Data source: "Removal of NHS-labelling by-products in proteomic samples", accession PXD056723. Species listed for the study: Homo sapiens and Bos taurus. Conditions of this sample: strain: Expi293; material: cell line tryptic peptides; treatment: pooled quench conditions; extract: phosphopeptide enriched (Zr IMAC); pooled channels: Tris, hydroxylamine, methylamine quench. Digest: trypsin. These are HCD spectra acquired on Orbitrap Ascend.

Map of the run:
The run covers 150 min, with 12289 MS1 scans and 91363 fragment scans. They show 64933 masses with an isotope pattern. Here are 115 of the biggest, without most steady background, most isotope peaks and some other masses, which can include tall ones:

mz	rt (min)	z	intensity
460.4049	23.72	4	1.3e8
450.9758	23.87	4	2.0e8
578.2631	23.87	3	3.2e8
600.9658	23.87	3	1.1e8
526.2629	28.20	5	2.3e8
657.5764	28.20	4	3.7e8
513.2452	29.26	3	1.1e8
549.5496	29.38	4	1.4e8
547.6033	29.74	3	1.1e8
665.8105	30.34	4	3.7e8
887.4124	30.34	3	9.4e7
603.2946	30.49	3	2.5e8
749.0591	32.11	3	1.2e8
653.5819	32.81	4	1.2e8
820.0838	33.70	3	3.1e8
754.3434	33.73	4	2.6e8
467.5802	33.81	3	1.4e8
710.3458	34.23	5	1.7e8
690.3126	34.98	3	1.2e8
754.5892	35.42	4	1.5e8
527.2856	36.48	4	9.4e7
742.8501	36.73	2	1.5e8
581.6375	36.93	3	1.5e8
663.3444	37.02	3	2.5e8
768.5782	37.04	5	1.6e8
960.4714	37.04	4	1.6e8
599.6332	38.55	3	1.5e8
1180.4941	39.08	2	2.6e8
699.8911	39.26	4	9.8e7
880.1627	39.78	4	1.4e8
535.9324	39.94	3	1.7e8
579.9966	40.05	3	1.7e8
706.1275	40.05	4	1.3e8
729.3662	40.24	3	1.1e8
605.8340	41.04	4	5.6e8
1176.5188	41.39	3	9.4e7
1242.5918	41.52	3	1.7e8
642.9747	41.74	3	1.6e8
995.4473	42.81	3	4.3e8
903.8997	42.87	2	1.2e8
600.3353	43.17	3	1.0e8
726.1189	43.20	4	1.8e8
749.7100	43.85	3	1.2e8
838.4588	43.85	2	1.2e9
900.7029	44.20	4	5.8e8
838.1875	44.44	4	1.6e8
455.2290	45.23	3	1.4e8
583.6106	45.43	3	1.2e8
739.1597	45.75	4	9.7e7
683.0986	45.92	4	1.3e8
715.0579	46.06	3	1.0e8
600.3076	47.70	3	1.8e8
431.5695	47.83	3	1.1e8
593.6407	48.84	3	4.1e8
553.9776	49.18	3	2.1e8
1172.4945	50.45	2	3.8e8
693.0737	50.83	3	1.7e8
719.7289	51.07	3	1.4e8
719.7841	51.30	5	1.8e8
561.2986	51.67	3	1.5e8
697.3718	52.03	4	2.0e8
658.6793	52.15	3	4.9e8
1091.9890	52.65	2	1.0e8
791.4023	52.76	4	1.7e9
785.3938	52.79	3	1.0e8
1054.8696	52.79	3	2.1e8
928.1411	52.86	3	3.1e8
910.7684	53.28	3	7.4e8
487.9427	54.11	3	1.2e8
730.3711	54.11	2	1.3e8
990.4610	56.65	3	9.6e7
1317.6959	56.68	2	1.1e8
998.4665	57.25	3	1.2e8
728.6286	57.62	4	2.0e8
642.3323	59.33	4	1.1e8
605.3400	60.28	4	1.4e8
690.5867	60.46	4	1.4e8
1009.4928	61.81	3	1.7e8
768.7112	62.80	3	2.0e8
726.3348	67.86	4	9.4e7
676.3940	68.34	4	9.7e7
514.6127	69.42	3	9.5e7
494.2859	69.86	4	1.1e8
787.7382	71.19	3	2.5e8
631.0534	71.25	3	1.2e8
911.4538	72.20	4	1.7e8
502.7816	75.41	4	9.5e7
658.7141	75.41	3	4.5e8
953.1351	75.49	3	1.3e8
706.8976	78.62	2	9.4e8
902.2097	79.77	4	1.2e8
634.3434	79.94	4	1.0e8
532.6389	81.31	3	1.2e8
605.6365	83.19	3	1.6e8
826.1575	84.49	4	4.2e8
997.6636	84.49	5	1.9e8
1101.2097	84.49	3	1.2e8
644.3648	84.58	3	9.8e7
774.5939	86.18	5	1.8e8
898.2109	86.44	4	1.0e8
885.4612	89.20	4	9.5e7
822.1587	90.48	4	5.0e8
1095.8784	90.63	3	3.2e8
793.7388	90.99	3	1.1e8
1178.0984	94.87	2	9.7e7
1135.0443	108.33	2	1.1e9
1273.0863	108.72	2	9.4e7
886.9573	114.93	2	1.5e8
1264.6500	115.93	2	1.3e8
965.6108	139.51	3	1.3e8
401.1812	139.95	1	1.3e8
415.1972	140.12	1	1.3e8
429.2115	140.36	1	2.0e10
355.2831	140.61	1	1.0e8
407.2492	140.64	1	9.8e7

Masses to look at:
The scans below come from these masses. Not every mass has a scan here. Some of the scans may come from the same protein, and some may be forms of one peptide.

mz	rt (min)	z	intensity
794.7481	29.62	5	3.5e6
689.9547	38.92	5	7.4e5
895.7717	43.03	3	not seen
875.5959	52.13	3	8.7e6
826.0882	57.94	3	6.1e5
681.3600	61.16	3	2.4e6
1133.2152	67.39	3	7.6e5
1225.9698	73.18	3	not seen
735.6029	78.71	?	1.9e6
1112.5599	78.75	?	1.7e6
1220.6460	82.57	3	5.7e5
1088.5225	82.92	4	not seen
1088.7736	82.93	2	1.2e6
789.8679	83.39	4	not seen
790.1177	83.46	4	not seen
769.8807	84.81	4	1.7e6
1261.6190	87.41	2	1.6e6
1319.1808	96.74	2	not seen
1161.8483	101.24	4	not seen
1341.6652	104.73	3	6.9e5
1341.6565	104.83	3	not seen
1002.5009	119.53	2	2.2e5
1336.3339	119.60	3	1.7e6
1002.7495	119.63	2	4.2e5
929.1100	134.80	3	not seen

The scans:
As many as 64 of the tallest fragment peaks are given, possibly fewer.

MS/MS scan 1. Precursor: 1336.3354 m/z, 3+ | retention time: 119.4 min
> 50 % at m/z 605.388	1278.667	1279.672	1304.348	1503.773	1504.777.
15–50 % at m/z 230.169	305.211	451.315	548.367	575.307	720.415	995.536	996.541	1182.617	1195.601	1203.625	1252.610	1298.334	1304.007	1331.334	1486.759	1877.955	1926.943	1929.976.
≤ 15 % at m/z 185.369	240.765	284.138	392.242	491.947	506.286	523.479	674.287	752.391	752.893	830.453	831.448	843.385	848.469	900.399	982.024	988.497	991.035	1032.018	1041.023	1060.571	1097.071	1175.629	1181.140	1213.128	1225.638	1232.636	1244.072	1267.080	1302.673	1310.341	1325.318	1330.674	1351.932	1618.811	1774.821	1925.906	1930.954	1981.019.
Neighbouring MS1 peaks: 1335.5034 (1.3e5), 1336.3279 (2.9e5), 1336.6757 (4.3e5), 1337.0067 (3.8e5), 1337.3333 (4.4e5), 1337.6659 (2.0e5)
Peak annotations: 451.315 (y1); 548.367 (y2); 605.388 (y3); 720.415 (y4); 848.469 (y5); 995.536 (y6); 1278.667 (y8); 1503.773 (y10); 752.391 (y10++); 1618.811 (y11); 1181.140 (y15++); 392.242 (b1); 506.286 (b2); 843.385 (b5); 900.399 (b6); 1252.610 (b19++); 830.453 (y5-H2O); 831.448 (y5-NH3); 1486.759 (y10-NH3); 575.307 (b3-H3PO4); 988.497 (b8-H3PO4); 991.035 (b15-H3PO4++); 1203.625 (b19-H3PO4++); 284.138 (int(PW)); 674.287 (int(PWFQD)); 305.211 (whole tag); 752.893 (y10++ iso1); 996.541 (y6 iso1); 1279.672 (y8 iso1); 1504.777 (y10 iso1)
Potential peptides:
- (+304.21)-SNS(+79.97)GLGGEVSGVMSK(+304.21)PNVDPQPWFQDGPK(+304.21), 99%

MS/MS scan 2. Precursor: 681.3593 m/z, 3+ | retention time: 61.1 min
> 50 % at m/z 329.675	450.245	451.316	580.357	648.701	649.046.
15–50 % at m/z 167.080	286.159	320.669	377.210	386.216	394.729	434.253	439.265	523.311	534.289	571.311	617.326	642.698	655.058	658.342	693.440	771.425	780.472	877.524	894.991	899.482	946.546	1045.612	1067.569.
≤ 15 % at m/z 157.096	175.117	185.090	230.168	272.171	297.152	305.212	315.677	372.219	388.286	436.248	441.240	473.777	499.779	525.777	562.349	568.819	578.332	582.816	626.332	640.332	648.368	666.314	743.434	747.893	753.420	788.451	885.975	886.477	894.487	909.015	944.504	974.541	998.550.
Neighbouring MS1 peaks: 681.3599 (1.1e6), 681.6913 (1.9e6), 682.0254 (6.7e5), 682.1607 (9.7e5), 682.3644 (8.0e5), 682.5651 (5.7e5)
Peak annotations: 451.316 (y1); 580.357 (y2); 693.440 (y3); 780.472 (y4); 877.524 (y5); 439.265 (y5++); 434.253 (b1); 571.311 (b2); 286.159 (b2++); 658.342 (b3); 329.675 (b3++); 771.425 (b4); 386.216 (b4++); 899.482 (b5); 450.245 (b5++); 998.550 (b6); 499.779 (b6++); 562.349 (y2-H2O); 946.546 (y6-H3PO4); 473.777 (y6-H3PO4++); 1045.612 (y7-H3PO4); 523.311 (y7-H3PO4++); 640.332 (b3-H2O); 320.669 (b3-H2O++); 753.420 (b4-H2O); 377.210 (b4-H2O++); 441.240 (b5-H2O++); 1067.569 (b7-H3PO4); 534.289 (b7-H3PO4++); 582.816 (b8-H3PO4++); 626.332 (b9-H3PO4++); 666.314 (b9-H2O++); 743.434 (a4); 648.701 (precursor-H3PO4+++); 157.096 (int(PS-CO)); 167.080 (int(PS-H2O)); 185.090 (int(PS)); 305.212 (whole tag)
Potential peptides:
- (+304.21)-EHSLQVS(+79.97)PSLEK(+304.21), 99%

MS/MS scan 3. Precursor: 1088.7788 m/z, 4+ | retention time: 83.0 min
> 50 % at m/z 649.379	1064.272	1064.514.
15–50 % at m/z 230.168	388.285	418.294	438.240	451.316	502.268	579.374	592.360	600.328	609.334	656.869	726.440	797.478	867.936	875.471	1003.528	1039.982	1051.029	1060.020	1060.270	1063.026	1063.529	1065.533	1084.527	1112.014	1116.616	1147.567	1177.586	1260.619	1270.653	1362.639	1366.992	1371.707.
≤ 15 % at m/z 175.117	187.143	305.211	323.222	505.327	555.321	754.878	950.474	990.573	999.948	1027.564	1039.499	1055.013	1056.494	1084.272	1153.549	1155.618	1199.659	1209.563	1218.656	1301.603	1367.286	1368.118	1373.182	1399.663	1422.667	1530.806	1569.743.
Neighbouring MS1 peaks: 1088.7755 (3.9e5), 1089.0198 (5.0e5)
Peak annotations: 451.316 (y1); 579.374 (y2); 726.440 (y3); 797.478 (y4); 1027.564 (y6); 1155.618 (y7); 1270.653 (y8); 1371.707 (y9); 754.878 (y10++); 1112.014 (y17++); 418.294 (b1); 505.327 (b2); 592.360 (b3); 649.379 (b4); 875.471 (b6); 1003.528 (b7); 1116.616 (b8); 1530.806 (b12); 1177.586 (b21++); 950.474 (y14-H3PO4++); 1063.026 (y17-H3PO4++); 1199.659 (b9-H2O); 1260.619 (b23-H3PO4++); 1373.182 (b25-H3PO4++); 1084.272 (precursor-NH3++++); 305.211 (whole tag); 1063.529 (y17-H3PO4++ iso1); 1084.527 (precursor-NH3++++ iso1)
Potential peptides:
- (+304.21)-LSSGPEQITLEASSTEGHPGAPS(+79.97)PQHTDQTEAFQK(+304.21) selected as M+1, 98%

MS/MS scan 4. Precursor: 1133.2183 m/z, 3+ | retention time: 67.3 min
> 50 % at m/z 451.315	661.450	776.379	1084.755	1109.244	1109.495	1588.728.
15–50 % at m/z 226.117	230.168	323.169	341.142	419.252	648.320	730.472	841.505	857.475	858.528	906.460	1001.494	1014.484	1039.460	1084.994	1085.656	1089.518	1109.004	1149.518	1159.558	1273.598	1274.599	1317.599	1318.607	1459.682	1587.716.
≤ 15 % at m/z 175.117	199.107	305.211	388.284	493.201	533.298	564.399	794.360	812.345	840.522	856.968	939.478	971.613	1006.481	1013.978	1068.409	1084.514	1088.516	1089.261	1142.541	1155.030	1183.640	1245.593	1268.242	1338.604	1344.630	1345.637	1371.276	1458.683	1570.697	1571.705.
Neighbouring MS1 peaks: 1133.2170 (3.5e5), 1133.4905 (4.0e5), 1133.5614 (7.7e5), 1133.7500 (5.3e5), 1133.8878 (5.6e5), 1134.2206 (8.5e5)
Peak annotations: 451.315 (y1); 564.399 (y2); 661.450 (y3); 1183.640 (y7); 419.252 (b1); 533.298 (b2); 648.320 (b3); 776.379 (b4); 1001.494 (b6); 1088.516 (b7); 1159.558 (b8); 1273.598 (b9); 1344.630 (b10); 1458.683 (b11); 1587.716 (b12); 730.472 (y4-H3PO4); 858.528 (y5-H3PO4); 939.478 (y5-NH3); 971.613 (y6-H3PO4); 1085.656 (y7-H3PO4); 856.968 (y13-H3PO4++); 1142.541 (b8-NH3); 1570.697 (b12-NH3); 226.117 (int(QP)); 341.142 (int(DQP)); 305.211 (whole tag); 857.475 (y13-H3PO4++ iso1); 1274.599 (b9 iso1); 1345.637 (b10 iso1); 1571.705 (b12-NH3 iso1); 1588.728 (b12 iso1)
Potential peptides:
- (+304.21)-NNDQPQSANANEPQDSTVNLQS(+79.97)PLK(+304.21), 99%

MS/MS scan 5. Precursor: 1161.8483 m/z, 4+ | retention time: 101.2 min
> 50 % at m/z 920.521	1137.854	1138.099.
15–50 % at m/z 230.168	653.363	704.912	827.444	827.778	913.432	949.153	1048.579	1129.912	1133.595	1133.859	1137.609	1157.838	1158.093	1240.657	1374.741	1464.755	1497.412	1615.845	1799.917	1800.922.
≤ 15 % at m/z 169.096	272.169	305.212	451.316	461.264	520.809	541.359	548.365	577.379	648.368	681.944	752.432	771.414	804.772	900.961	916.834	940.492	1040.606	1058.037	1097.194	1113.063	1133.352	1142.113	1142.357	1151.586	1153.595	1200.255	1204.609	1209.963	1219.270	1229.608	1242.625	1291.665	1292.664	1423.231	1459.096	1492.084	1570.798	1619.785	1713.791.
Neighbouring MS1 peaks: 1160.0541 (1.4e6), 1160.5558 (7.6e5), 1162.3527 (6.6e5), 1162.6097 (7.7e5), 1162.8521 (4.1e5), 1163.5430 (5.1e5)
Peak annotations: 272.169 (y2); 653.363 (y6); 752.432 (y7); 920.521 (y9); 1048.579 (y11); 1291.665 (y13); 1615.845 (y16); 1799.917 (y18); 1040.606 (b4); 520.809 (b4++); 648.368 (b7++); 704.912 (b8++); 771.414 (b16+++); 1423.231 (b21++); 949.153 (b21+++); 461.264 (b2-H2O); 1240.657 (b18-H3PO4++); 305.212 (whole tag); 1292.664 (y13 iso1); 1800.922 (y18 iso1)
Potential peptides:
- (+304.21)-SSEK(+304.21)PTGLWSTASSQRVS(+79.97)PGLPSPNLENGAPAVGPVQPR, 35%
- (+304.21)-SSEK(+304.21)PTGLWS(+79.97)TASSQRVSPGLPSPNLENGAPAVGPVQPR, 20%
- (+304.21)-SSEK(+304.21)PTGLWSTAS(+79.97)SQRVSPGLPSPNLENGAPAVGPVQPR, 15%
- (+304.21)-SSEK(+304.21)PTGLWSTASS(+79.97)QRVSPGLPSPNLENGAPAVGPVQPR, 15%
- something unlisted, 15%

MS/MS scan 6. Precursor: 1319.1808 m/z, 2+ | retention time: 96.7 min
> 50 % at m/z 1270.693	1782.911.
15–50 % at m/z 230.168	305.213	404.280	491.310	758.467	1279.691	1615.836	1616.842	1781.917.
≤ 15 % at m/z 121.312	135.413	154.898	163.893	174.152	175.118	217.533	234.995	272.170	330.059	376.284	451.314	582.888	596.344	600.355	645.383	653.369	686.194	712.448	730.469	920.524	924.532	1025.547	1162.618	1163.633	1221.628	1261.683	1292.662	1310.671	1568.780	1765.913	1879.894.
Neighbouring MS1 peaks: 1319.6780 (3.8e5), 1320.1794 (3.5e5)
Peak annotations: 175.118 (y1); 272.170 (y2); 596.344 (y5); 653.369 (y6); 920.524 (y9); 1162.618 (y12); 1615.836 (y16); 1879.894 (y18); 404.280 (b1); 491.310 (b2); 645.383 (b4); 758.467 (b5); 1781.917 (y18-H3PO4); 924.532 (b7-H3PO4); 376.284 (a1); 730.469 (a5); 1310.671 (precursor-NH3++); 305.213 (whole tag); 1616.842 (y16 iso1)
Potential peptides:
- (+304.21)-VSPGLPS(+79.97)PNLENGAPAVGPVQPR, 99%

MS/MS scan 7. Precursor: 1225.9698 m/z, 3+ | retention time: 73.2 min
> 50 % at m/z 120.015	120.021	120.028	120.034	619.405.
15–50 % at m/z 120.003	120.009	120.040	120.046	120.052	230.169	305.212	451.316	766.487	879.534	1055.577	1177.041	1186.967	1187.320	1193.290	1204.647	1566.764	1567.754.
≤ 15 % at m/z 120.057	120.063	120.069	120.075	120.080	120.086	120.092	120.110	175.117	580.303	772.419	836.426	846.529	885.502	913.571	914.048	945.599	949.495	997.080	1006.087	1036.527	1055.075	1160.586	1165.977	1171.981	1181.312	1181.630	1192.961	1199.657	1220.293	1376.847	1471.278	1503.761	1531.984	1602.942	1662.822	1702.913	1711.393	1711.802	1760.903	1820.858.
Peak annotations: 451.316 (y1); 619.405 (y3); 846.529 (y5); 945.599 (y6); 766.487 (y9++); 879.534 (y11++); 1055.075 (y14++); 580.303 (b2); 836.426 (b5); 949.495 (b6); 1036.527 (b7); 1566.764 (b12); 914.048 (y12-H3PO4++); 1006.087 (y14-H3PO4++); 772.419 (b5-CH4SO); 885.502 (b6-CH4SO); 1199.657 (b9-CH4SO); 913.571 (int(PGK(+304.21)VNI)); 305.212 (whole tag); 1055.577 (y14++ iso1); 1567.754 (b12 iso1)
Potential peptides:
- (+304.21)-M(+15.99)QAGQISVQSSEPSS(+79.97)PEPGK(+304.21)VNIPAK(+304.21) selected as M+1, 85%
- something unlisted, 15%

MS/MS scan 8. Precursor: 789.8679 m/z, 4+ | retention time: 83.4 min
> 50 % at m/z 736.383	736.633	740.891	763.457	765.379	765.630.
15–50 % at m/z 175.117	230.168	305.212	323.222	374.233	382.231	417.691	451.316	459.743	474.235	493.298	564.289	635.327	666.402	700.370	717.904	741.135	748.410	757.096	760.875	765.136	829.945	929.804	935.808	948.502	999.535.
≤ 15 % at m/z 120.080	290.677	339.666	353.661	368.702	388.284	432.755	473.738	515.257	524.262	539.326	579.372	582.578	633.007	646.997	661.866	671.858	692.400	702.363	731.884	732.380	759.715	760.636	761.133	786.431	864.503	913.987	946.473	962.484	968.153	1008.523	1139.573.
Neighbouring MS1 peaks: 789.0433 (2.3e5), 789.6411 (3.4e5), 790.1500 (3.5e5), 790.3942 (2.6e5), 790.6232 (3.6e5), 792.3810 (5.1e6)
Peak annotations: 175.117 (y1); 539.326 (y6++); 717.904 (y9++); 786.431 (y10++); 829.945 (y11++); 564.289 (b3); 635.327 (b4); 748.410 (b5); 913.987 (y13-H3PO4++); 946.473 (b7-H3PO4); 765.379 (precursor-H3PO4++++); 305.212 (whole tag); 765.630 (precursor-H3PO4++++ iso1)
Potential peptides:
- (+304.21)-GSDALS(+79.97)ETSS(+79.97)VSHIEDLEK(+304.21)VER, 50%
- (+304.21)-GSDALS(+79.97)ETS(+79.97)SVSHIEDLEK(+304.21)VER, 20%
- (+304.21)-GSDALS(+79.97)ETSSVS(+79.97)HIEDLEK(+304.21)VER, 5%
- something unlisted, 25%

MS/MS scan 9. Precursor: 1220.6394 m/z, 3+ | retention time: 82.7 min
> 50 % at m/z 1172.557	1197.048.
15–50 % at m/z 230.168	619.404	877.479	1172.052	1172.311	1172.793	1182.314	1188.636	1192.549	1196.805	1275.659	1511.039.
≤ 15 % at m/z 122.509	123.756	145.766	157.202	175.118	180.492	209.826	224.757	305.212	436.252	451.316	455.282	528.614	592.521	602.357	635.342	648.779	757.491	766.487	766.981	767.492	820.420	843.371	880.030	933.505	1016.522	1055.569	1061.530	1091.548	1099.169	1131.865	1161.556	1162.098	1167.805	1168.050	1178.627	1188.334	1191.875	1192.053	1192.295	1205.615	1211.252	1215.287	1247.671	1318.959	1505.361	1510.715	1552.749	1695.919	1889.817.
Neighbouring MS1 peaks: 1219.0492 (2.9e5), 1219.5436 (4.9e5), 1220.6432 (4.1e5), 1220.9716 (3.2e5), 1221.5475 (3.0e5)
Peak annotations: 451.316 (y1); 619.404 (y3); 766.487 (y9++); 436.252 (b1); 635.342 (b3); 820.420 (b5); 933.505 (b6); 1247.671 (b9); 305.212 (whole tag)
Potential peptides:
- (+304.21)-MQAGQISVQSSEPSS(+79.97)PEPGK(+304.21)VNIPAK(+304.21) selected as M+1, 35%
- (+304.21)-MQAGQISVQSSEPS(+79.97)SPEPGK(+304.21)VNIPAK(+304.21) selected as M+1, 15%
- (+304.21)-MQAGQISVQSS(+79.97)EPSSPEPGK(+304.21)VNIPAK(+304.21) selected as M+1, 15%
- (+304.21)-MQAGQIS(+79.97)VQSSEPSSPEPGK(+304.21)VNIPAK(+304.21) selected as M+1, 10%
- something unlisted, 25%

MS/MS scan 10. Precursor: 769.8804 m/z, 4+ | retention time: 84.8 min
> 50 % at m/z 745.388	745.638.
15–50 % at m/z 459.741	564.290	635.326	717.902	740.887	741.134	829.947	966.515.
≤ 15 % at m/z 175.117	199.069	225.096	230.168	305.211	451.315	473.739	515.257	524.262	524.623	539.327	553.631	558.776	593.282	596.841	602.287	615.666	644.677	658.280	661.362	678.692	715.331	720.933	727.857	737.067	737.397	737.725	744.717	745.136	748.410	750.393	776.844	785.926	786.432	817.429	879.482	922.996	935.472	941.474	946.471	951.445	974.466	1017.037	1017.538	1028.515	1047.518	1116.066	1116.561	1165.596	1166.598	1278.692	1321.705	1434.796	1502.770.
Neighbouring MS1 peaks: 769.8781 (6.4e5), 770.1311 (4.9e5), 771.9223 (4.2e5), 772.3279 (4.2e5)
Peak annotations: 175.117 (y1); 539.327 (y6++); 596.841 (y7++); 1321.705 (y8); 661.362 (y8++); 1434.796 (y9); 717.902 (y9++); 786.432 (y10++); 524.623 (y10+++); 829.947 (y11++); 553.631 (y11+++); 879.482 (y12++); 922.996 (y13++); 615.666 (y13+++); 966.515 (y14++); 644.677 (y14+++); 1017.037 (y15++); 564.290 (b3); 635.326 (b4); 748.410 (b5); 1116.066 (y17-H3PO4++); 817.429 (b6-H3PO4); 946.471 (b7-H3PO4); 1047.518 (b8-H3PO4); 951.445 (b16-H3PO4++); 745.388 (precursor-H3PO4++++); 225.096 (int(SH)); 305.211 (whole tag); 745.638 (precursor-H3PO4++++ iso1); 1017.538 (y15++ iso1); 1116.561 (y17-H3PO4++ iso1)
Potential peptides:
- (+304.21)-GSDALS(+79.97)ETSSVSHIEDLEK(+304.21)VER, 99%

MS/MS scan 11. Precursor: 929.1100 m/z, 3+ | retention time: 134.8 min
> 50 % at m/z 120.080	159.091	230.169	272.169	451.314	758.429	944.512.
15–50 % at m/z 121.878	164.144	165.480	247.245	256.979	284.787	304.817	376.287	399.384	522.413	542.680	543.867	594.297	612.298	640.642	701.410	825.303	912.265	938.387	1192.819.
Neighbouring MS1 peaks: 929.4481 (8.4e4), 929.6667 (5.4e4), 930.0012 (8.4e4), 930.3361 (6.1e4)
Peak annotations: 272.169 (y2); 825.303 (y7); 938.387 (y8); 701.410 (b4); 758.429 (b5); 944.512 (b6); 612.298 (y6-H3PO4); 159.091 (imm(W))
Potential peptides:
- (+304.21)-EGPLGWSSDGSLGSVLLDSPSS(+79.97)PR selected as M+1, 60%
- (+304.21)-EGPLGWSSDGSLGSVLLDS(+79.97)PSSPR selected as M+1, 20%
- (+304.21)-EGPLGWSSDGSLGSVLLDSPS(+79.97)SPR selected as M+1, 10%

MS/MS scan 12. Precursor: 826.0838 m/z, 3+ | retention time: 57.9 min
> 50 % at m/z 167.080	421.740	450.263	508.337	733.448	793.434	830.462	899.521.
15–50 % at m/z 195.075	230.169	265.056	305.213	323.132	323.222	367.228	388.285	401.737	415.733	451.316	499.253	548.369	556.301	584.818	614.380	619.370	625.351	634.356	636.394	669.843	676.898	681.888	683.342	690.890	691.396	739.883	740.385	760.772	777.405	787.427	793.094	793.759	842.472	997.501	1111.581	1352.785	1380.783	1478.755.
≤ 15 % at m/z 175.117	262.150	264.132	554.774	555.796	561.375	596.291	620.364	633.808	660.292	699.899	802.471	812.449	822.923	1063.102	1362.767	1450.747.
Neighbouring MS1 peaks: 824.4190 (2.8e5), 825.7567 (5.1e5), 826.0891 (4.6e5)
Peak annotations: 451.316 (y1); 508.337 (y2); 1111.581 (y7); 556.301 (y7++); 634.356 (y8++); 683.342 (b8++); 625.351 (y8-H2O++); 1478.755 (y10-H2O); 699.899 (y10-H3PO4++); 739.883 (y10-H2O++); 740.385 (y10-NH3++); 619.370 (a3); 793.434 (precursor-H3PO4+++); 305.213 (whole tag)
Potential peptides:
- (+304.21)-QVDM(+15.99)WQTRVSS(+79.97)HLGK(+304.21), 60%
- (+304.21)-QVDM(+15.99)WQTRVS(+79.97)SHLGK(+304.21), 25%
- (+304.21)-QVDM(+15.99)WQT(+79.97)RVSSHLGK(+304.21), 5%

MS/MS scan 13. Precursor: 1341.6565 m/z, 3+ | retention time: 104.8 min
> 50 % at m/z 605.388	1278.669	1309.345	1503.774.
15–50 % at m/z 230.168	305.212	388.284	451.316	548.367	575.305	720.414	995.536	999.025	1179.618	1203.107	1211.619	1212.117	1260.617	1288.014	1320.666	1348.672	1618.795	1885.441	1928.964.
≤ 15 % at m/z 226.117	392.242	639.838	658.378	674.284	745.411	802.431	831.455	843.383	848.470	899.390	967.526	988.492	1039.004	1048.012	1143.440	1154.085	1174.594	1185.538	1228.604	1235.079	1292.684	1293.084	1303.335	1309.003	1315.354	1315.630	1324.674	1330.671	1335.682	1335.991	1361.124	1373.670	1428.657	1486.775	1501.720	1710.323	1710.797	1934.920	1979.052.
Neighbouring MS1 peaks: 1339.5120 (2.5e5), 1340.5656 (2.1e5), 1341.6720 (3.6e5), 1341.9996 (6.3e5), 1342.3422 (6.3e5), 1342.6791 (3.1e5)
Against scan 1, this peptide measures about 15.96 Da heavier. The peaks in common include scan 1's y2, y3, y4, y5, y6, y8, y10 and y11. Moved by the same mass, divided by the ion's charge: scan 1's b19++ to 1260.617.
Peak annotations: 451.316 (y1); 548.367 (y2); 605.388 (y3); 720.414 (y4); 848.470 (y5); 995.536 (y6); 1278.669 (y8); 639.838 (y8++); 1503.774 (y10); 1618.795 (y11); 1928.964 (y14); 392.242 (b1); 843.383 (b5); 1185.538 (b9); 1428.657 (b12); 1048.012 (b15++); 1260.617 (b19++); 575.305 (b3-H3PO4); 745.411 (b5-H3PO4); 802.431 (b6-H3PO4); 988.492 (b8-H3PO4); 1174.594 (b10-H3PO4); 1330.671 (b12-H3PO4); 999.025 (b15-H3PO4++); 1039.004 (b15-H2O++); 1211.619 (b19-H3PO4++); 1309.003 (precursor-H3PO4+++); 1335.991 (precursor-NH3+++); 226.117 (int(PQ)); 674.284 (int(PWFQD)); 305.212 (whole tag); 1212.117 (b19-H3PO4++ iso1)
Potential peptides:
- (+304.21)-SNS(+79.97)GLGGEVSGVM(+15.99)SK(+304.21)PNVDPQPWFQDGPK(+304.21), 90%
- (+304.21)-S(+79.97)NSGLGGEVSGVM(+15.99)SK(+304.21)PNVDPQPWFQDGPK(+304.21), 5%

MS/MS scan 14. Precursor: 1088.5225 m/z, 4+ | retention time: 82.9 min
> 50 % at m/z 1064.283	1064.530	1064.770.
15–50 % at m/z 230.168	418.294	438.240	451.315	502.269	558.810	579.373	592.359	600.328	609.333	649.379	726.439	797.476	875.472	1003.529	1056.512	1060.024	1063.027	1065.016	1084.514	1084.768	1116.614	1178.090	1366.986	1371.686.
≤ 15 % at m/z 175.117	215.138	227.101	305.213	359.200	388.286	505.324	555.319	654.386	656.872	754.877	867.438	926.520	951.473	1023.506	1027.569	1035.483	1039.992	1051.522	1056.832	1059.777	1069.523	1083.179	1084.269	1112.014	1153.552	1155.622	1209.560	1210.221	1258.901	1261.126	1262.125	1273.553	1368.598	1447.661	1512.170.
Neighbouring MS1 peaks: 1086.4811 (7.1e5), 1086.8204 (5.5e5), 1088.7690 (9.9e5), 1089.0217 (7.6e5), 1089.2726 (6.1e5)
Peak annotations: 451.315 (y1); 579.373 (y2); 726.439 (y3); 797.476 (y4); 926.520 (y5); 1027.569 (y6); 1155.622 (y7); 1371.686 (y9); 754.877 (y10++); 867.438 (y12++); 1112.014 (y17++); 418.294 (b1); 505.324 (b2); 592.359 (b3); 649.379 (b4); 875.472 (b6); 1003.529 (b7); 1116.614 (b8); 1065.016 (b18++); 1063.027 (y17-H3PO4++); 1056.512 (b18-NH3++); 1084.269 (precursor-NH3++++); 305.213 (whole tag); 1084.514 (precursor-NH3++++ iso1); 1084.768 (precursor-NH3++++ iso2)
Potential peptides:
- (+304.21)-LSSGPEQITLEASSTEGHPGAPS(+79.97)PQHTDQTEAFQK(+304.21), 95%

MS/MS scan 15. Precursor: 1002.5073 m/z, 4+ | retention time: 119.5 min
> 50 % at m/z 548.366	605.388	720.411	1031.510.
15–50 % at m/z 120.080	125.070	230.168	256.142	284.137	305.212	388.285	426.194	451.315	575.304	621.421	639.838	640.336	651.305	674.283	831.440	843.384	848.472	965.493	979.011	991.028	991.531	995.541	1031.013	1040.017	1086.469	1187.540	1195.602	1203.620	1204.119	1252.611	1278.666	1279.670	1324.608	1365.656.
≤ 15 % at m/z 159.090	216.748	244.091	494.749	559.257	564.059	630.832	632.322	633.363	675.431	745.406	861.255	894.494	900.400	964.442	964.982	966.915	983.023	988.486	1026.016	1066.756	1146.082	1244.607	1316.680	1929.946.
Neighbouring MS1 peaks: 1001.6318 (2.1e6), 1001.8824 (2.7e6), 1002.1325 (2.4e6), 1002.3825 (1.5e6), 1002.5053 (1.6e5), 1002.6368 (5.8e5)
Same neutral mass as scan 1, in a different charge state and at about the same time. Shared peaks include that scan's b19++, y1, y2, y3, y4, y5, y6 and y8.
Peak annotations: 451.315 (y1); 548.366 (y2); 605.388 (y3); 720.411 (y4); 848.472 (y5); 995.541 (y6); 1278.666 (y8); 639.838 (y8++); 964.982 (y14++); 843.384 (b5); 900.400 (b6); 1086.469 (b8); 1040.017 (b15++); 1252.611 (b19++); 831.440 (y5-NH3); 630.832 (y8-H2O++); 575.304 (b3-H3PO4); 632.322 (b4-H3PO4); 745.406 (b5-H3PO4); 988.486 (b8-H3PO4); 991.028 (b15-H3PO4++); 1031.013 (b15-H2O++); 1031.510 (b15-NH3++); 1203.620 (b19-H3PO4++); 244.091 (int(QD)); 256.142 (int(PW-CO)); 284.137 (int(PW)); 426.194 (int(PNVD)); 559.257 (int(QPWF)); 651.305 (int(PNVDPQ)); 674.283 (int(PWFQD)); 120.080 (imm(F)); 159.090 (imm(W)); 305.212 (whole tag); 640.336 (y8++ iso1); 991.531 (b15-H3PO4++ iso1); 1204.119 (b19-H3PO4++ iso1); 1279.670 (y8 iso1)
Potential peptides:
- (+304.21)-SNS(+79.97)GLGGEVSGVMSK(+304.21)PNVDPQPWFQDGPK(+304.21), 80%
- (+304.21)-S(+79.97)NSGLGGEVSGVMSK(+304.21)PNVDPQPWFQDGPK(+304.21), 20%

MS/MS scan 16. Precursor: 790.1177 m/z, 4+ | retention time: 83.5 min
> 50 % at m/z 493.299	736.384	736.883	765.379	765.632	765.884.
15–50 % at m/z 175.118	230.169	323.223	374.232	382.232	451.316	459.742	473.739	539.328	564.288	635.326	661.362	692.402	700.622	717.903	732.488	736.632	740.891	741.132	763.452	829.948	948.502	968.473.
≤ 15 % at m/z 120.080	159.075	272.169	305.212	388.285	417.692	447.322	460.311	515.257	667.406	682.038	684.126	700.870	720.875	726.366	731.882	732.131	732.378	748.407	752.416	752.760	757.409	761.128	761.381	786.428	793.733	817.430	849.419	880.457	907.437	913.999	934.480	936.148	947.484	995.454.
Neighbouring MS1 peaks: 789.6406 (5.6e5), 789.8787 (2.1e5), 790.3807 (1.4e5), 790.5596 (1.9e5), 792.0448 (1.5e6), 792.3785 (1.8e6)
Peak annotations: 175.118 (y1); 539.328 (y6++); 661.362 (y8++); 717.903 (y9++); 786.428 (y10++); 829.948 (y11++); 564.288 (b3); 635.326 (b4); 748.407 (b5); 913.999 (y13-H3PO4++); 817.430 (b6-H3PO4); 765.379 (precursor-H3PO4++++); 305.212 (whole tag); 765.632 (precursor-H3PO4++++ iso1); 765.884 (precursor-H3PO4++++ iso2)
Potential peptides:
- (+304.21)-GSDALS(+79.97)ETSS(+79.97)VSHIEDLEK(+304.21)VER selected as M+1, 40%
- (+304.21)-GSDALS(+79.97)ETS(+79.97)SVSHIEDLEK(+304.21)VER selected as M+1, 20%
- (+304.21)-GSDALS(+79.97)ET(+79.97)SSVSHIEDLEK(+304.21)VER selected as M+1, 15%
- (+304.21)-GSDALSETS(+79.97)S(+79.97)VSHIEDLEK(+304.21)VER selected as M+1, 5%
- something unlisted, 20%

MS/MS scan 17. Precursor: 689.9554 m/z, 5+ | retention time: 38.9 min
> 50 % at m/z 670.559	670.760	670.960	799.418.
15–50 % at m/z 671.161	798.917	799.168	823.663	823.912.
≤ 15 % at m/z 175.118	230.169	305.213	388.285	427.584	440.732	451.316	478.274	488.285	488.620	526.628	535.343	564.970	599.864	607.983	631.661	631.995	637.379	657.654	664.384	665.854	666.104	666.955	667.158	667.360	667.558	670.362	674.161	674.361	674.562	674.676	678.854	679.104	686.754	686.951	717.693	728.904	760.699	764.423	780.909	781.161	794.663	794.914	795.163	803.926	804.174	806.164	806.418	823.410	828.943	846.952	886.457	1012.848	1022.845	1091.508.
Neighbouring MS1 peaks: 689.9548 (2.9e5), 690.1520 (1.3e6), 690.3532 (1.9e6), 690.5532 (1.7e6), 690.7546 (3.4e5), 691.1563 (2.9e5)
Peak annotations: none
Potential peptides: no reliable match

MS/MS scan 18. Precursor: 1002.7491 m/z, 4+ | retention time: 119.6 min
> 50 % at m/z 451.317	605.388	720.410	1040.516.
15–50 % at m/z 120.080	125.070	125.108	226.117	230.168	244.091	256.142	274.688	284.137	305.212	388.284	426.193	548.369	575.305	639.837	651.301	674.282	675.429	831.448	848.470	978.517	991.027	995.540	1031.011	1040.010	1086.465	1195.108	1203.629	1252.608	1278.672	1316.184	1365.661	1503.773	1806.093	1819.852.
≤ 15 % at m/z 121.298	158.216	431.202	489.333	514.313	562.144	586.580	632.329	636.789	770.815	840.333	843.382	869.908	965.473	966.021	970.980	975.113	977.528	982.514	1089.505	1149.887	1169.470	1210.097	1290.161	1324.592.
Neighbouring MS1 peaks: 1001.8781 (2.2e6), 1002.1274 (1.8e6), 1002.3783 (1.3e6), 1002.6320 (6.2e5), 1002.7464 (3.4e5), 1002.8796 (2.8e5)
Peak annotations: 451.317 (y1); 548.369 (y2); 274.688 (y2++); 605.388 (y3); 720.410 (y4); 848.470 (y5); 995.540 (y6); 1278.672 (y8); 639.837 (y8++); 1503.773 (y10); 1290.161 (y17++); 843.382 (b5); 1086.465 (b8); 1040.010 (b15++); 1195.108 (b18++); 1252.608 (b19++); 831.448 (y5-NH3); 977.528 (y6-H2O); 978.517 (y6-NH3); 575.305 (b3-H3PO4); 632.329 (b4-H3PO4); 991.027 (b15-H3PO4++); 1031.011 (b15-H2O++); 1203.629 (b19-H3PO4++); 1316.184 (b21-H3PO4++); 226.117 (int(PQ)); 244.091 (int(QD)); 256.142 (int(PW-CO)); 284.137 (int(PW)); 426.193 (int(PNVD)); 431.202 (int(PWF)); 651.301 (int(PNVDPQ)); 674.282 (int(PWFQD)); 120.080 (imm(F)); 305.212 (whole tag); 1040.516 (b15++ iso1)
Potential peptides:
- (+304.21)-SNS(+79.97)GLGGEVSGVMSK(+304.21)PNVDPQPWFQDGPK(+304.21) selected as M+1, 70%
- (+304.21)-S(+79.97)NSGLGGEVSGVMSK(+304.21)PNVDPQPWFQDGPK(+304.21) selected as M+1, 25%

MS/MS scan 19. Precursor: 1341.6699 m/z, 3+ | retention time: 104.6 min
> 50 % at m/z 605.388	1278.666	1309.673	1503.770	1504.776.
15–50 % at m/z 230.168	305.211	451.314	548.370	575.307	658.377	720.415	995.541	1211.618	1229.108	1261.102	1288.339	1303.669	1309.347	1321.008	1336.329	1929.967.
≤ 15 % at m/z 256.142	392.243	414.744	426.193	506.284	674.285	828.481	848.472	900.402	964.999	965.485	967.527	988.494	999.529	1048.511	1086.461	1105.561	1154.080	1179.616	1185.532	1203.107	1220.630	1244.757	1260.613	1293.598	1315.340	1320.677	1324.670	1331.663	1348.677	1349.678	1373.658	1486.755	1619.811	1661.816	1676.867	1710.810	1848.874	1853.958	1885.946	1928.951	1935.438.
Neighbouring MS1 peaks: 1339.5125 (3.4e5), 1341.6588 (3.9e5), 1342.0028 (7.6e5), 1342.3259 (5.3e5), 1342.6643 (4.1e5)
Same precursor as scan 13 and at about the same time. Shared peaks include that scan's y2, y3, y4, y5, y6, y8, y10 and y14.
Peak annotations: 451.314 (y1); 548.370 (y2); 605.388 (y3); 720.415 (y4); 848.472 (y5); 995.541 (y6); 1278.666 (y8); 1503.770 (y10); 1928.951 (y14); 964.999 (y14++); 392.243 (b1); 506.284 (b2); 900.402 (b6); 1086.461 (b8); 1185.532 (b9); 1203.107 (b18++); 1260.613 (b19++); 1486.755 (y10-NH3); 575.307 (b3-H3PO4); 988.494 (b8-H3PO4); 1211.618 (b19-H3PO4++); 426.193 (int(PNVD)); 674.285 (int(PWFQD)); 305.211 (whole tag); 1504.776 (y10 iso1); 1929.967 (y14 iso1)
Potential peptides:
- (+304.21)-SNS(+79.97)GLGGEVSGVM(+15.99)SK(+304.21)PNVDPQPWFQDGPK(+304.21), 98%

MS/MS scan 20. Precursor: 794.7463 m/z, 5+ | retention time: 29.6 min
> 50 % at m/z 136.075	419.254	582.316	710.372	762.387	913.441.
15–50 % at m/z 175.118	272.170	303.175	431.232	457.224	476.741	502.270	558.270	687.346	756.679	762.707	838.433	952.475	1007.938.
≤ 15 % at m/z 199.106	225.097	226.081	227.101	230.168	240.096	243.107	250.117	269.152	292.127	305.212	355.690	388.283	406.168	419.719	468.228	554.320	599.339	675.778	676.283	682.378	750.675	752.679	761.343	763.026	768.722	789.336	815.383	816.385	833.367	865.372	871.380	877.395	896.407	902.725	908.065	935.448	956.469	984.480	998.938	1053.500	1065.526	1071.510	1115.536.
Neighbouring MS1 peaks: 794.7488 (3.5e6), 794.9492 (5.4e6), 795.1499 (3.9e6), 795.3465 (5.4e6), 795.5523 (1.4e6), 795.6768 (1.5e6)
Peak annotations: none
Potential peptides: none found

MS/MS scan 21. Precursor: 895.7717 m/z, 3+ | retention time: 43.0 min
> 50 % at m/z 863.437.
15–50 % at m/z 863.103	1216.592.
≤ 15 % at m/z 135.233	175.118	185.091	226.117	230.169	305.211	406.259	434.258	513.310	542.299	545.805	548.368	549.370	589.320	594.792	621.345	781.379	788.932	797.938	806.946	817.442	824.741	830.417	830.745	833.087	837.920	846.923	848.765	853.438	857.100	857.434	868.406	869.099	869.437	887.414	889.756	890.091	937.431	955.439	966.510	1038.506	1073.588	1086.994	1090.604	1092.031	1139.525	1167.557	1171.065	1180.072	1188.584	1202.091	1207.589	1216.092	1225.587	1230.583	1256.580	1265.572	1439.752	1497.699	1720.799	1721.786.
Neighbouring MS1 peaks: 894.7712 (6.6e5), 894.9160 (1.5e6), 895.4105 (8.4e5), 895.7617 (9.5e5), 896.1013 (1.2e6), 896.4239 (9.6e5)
Peak annotations: 175.118 (y1); 513.310 (y4); 434.258 (y7++); 1188.584 (y10); 594.792 (y10++); 406.259 (b1); 621.345 (b3); 781.379 (b4); 868.406 (b5); 955.439 (b6); 1139.525 (b8); 1497.699 (b12); 1086.994 (b18++); 1090.604 (y10-H3PO4); 545.805 (y10-H3PO4++); 589.320 (y11-H3PO4++); 937.431 (b6-H2O); 1720.799 (b15-H3PO4); 863.103 (precursor-H3PO4+++); 889.756 (precursor-H2O+++); 890.091 (precursor-NH3+++); 305.211 (whole tag); 863.437 (precursor-H3PO4+++ iso1)
Potential peptides:
- (+304.21)-TSQC(+57.02)SSPSLSASPGS(+79.97)PTRPQIR, 99%

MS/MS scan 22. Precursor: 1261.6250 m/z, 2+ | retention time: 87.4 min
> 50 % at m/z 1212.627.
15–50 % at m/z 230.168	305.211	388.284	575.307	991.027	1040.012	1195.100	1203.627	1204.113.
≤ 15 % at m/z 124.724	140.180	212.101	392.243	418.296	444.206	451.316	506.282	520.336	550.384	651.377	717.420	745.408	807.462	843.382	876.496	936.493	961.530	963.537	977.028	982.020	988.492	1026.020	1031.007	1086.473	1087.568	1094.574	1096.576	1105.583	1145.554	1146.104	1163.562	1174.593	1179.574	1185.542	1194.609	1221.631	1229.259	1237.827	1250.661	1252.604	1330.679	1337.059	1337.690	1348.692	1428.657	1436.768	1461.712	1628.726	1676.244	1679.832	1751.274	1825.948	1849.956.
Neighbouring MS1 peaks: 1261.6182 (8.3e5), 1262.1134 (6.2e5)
Relative to scan 1, this peptide measures about 1484.75 Da lighter. Shared peaks include scan 1's b1, b2 and b5.
Peak annotations: 444.206 (y4); 876.496 (y5); 963.537 (y6); 1094.574 (y7); 1250.661 (y9); 1337.690 (y10); 1436.768 (y11); 1679.832 (y14); 1849.956 (y16); 392.243 (b1); 506.282 (b2); 843.382 (b5); 1086.473 (b8); 1185.542 (b9); 1428.657 (b12); 1040.012 (b15++); 1145.554 (b17++); 1195.100 (b18++); 575.307 (b3-H3PO4); 745.408 (b5-H3PO4); 988.492 (b8-H3PO4); 1087.568 (b9-H3PO4); 1174.593 (b10-H3PO4); 1330.679 (b12-H3PO4); 1461.712 (b13-H3PO4); 1628.726 (b14-H2O); 991.027 (b15-H3PO4++); 1031.007 (b15-H2O++); 1096.576 (b17-H3PO4++); 1146.104 (b18-H3PO4++); 1212.627 (precursor-H3PO4++); 1252.604 (precursor-H2O++); 212.101 (int(PN)); 520.336 (int(SK(+304.21))); 651.377 (int(MSK(+304.21))); 305.211 (whole tag)
Potential peptides:
- (+304.21)-SNS(+79.97)GLGGEVSGVMSK(+304.21)PNVD, 99%

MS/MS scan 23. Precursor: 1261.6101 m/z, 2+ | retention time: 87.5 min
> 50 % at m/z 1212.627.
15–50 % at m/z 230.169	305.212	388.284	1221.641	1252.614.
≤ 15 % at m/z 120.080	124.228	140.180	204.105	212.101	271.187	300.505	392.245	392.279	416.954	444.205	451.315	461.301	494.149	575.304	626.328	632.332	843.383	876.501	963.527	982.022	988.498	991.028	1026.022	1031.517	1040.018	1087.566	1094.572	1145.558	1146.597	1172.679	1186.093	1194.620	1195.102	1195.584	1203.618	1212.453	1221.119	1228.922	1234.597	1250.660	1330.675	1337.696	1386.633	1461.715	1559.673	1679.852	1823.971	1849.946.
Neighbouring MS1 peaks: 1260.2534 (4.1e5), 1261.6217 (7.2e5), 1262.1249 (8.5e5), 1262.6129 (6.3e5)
The same precursor as scan 22 and at about the same time. The peaks in common include that scan's y4, y5, y6, y7, y9, y10, y14 and y16.
Peak annotations: 444.205 (y4); 876.501 (y5); 963.527 (y6); 1094.572 (y7); 1250.660 (y9); 1337.696 (y10); 1679.852 (y14); 1849.946 (y16); 392.245 (b1); 843.383 (b5); 1559.673 (b13); 1040.018 (b15++); 1145.558 (b17++); 1195.102 (b18++); 575.304 (b3-H3PO4); 632.332 (b4-H3PO4); 988.498 (b8-H3PO4); 1087.566 (b9-H3PO4); 1330.675 (b12-H3PO4); 1461.715 (b13-H3PO4); 991.028 (b15-H3PO4++); 1031.517 (b15-NH3++); 1186.093 (b18-H2O++); 1212.627 (precursor-H3PO4++); 1252.614 (precursor-H2O++); 212.101 (int(PN)); 305.212 (whole tag)
Potential peptides:
- (+304.21)-SNS(+79.97)GLGGEVSGVMSK(+304.21)PNVD, 95%

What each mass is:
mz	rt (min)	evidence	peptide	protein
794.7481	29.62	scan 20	unassigned	-
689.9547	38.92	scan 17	unassigned	-
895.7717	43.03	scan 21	(+304.21)-TSQC(+57.02)SSPSLSASPGS(+79.97)PTRPQIR	ZEB1
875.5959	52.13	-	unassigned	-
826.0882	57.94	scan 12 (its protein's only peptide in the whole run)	(+304.21)-QVDM(+15.99)WQTRVSS(+79.97)HLGK(+304.21) (site uncertain)	TMEM65 (rests on one peptide)
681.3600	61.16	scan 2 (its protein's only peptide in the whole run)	(+304.21)-EHSLQVS(+79.97)PSLEK(+304.21)	KIF20A (rests on one peptide)
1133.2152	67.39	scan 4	(+304.21)-NNDQPQSANANEPQDSTVNLQS(+79.97)PLK(+304.21)	ZEB1
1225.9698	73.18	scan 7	(+304.21)-M(+15.99)QAGQISVQSSEPSS(+79.97)PEPGK(+304.21)VNIPAK(+304.21) selected as M+1	ZEB1
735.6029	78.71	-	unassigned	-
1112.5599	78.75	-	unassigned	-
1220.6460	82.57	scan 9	(+304.21)-MQAGQISVQSSEPSS(+79.97)PEPGK(+304.21)VNIPAK(+304.21) selected as M+1 (only a guess)	ZEB1, if the peptide is right
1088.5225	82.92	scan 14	(+304.21)-LSSGPEQITLEASSTEGHPGAPS(+79.97)PQHTDQTEAFQK(+304.21)	PDXDC1
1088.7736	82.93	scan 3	(+304.21)-LSSGPEQITLEASSTEGHPGAPS(+79.97)PQHTDQTEAFQK(+304.21) selected as M+1	PDXDC1
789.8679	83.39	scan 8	(+304.21)-GSDALS(+79.97)ETSS(+79.97)VSHIEDLEK(+304.21)VER (uncertain)	PDXDC1, if the peptide is right
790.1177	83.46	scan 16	(+304.21)-GSDALS(+79.97)ETSS(+79.97)VSHIEDLEK(+304.21)VER selected as M+1 (site uncertain)	PDXDC1
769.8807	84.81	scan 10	(+304.21)-GSDALS(+79.97)ETSSVSHIEDLEK(+304.21)VER	PDXDC1
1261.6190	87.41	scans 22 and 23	(+304.21)-SNS(+79.97)GLGGEVSGVMSK(+304.21)PNVD	LIMD1
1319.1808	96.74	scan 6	(+304.21)-VSPGLPS(+79.97)PNLENGAPAVGPVQPR	LIMD1
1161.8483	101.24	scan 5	(+304.21)-SSEK(+304.21)PTGLWSTASSQRVS(+79.97)PGLPSPNLENGAPAVGPVQPR (only a guess)	LIMD1, if the peptide is right
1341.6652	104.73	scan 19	(+304.21)-SNS(+79.97)GLGGEVSGVM(+15.99)SK(+304.21)PNVDPQPWFQDGPK(+304.21)	LIMD1
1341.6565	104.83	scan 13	(+304.21)-SNS(+79.97)GLGGEVSGVM(+15.99)SK(+304.21)PNVDPQPWFQDGPK(+304.21) (site uncertain)	LIMD1
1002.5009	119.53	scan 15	(+304.21)-SNS(+79.97)GLGGEVSGVMSK(+304.21)PNVDPQPWFQDGPK(+304.21) (site uncertain)	LIMD1
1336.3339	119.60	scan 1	(+304.21)-SNS(+79.97)GLGGEVSGVMSK(+304.21)PNVDPQPWFQDGPK(+304.21)	LIMD1
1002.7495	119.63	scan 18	(+304.21)-SNS(+79.97)GLGGEVSGVMSK(+304.21)PNVDPQPWFQDGPK(+304.21) selected as M+1 (site uncertain)	LIMD1
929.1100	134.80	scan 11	(+304.21)-EGPLGWSSDGSLGSVLLDSPSS(+79.97)PR selected as M+1 (site uncertain)	LIMD1

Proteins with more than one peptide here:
- Scans 1, 6, 11, 13, 15, 18, 19, 22 and 23: 4 peptides of LIM domain-containing protein 1 (LIMD1, Q9UGP4). These scans cover residues 271-293, 314-342 and 403-426 of its 676 residues. Scan 5 may belong here too.
- Scans 3, 10, 14 and 16: 2 peptides of Pyridoxal-dependent decarboxylase domain-containing protein 1 (PDXDC1, Q6P996). These scans cover residues 713-769 of its 788 residues. Scan 8 may belong here too.
- Scans 4, 7 and 21: 3 peptides of Zinc finger E-box-binding homeobox 1 (ZEB1, P37275). These scans cover residues 308-329 and 632-682 of its 1124 residues. Scan 9 may belong here too.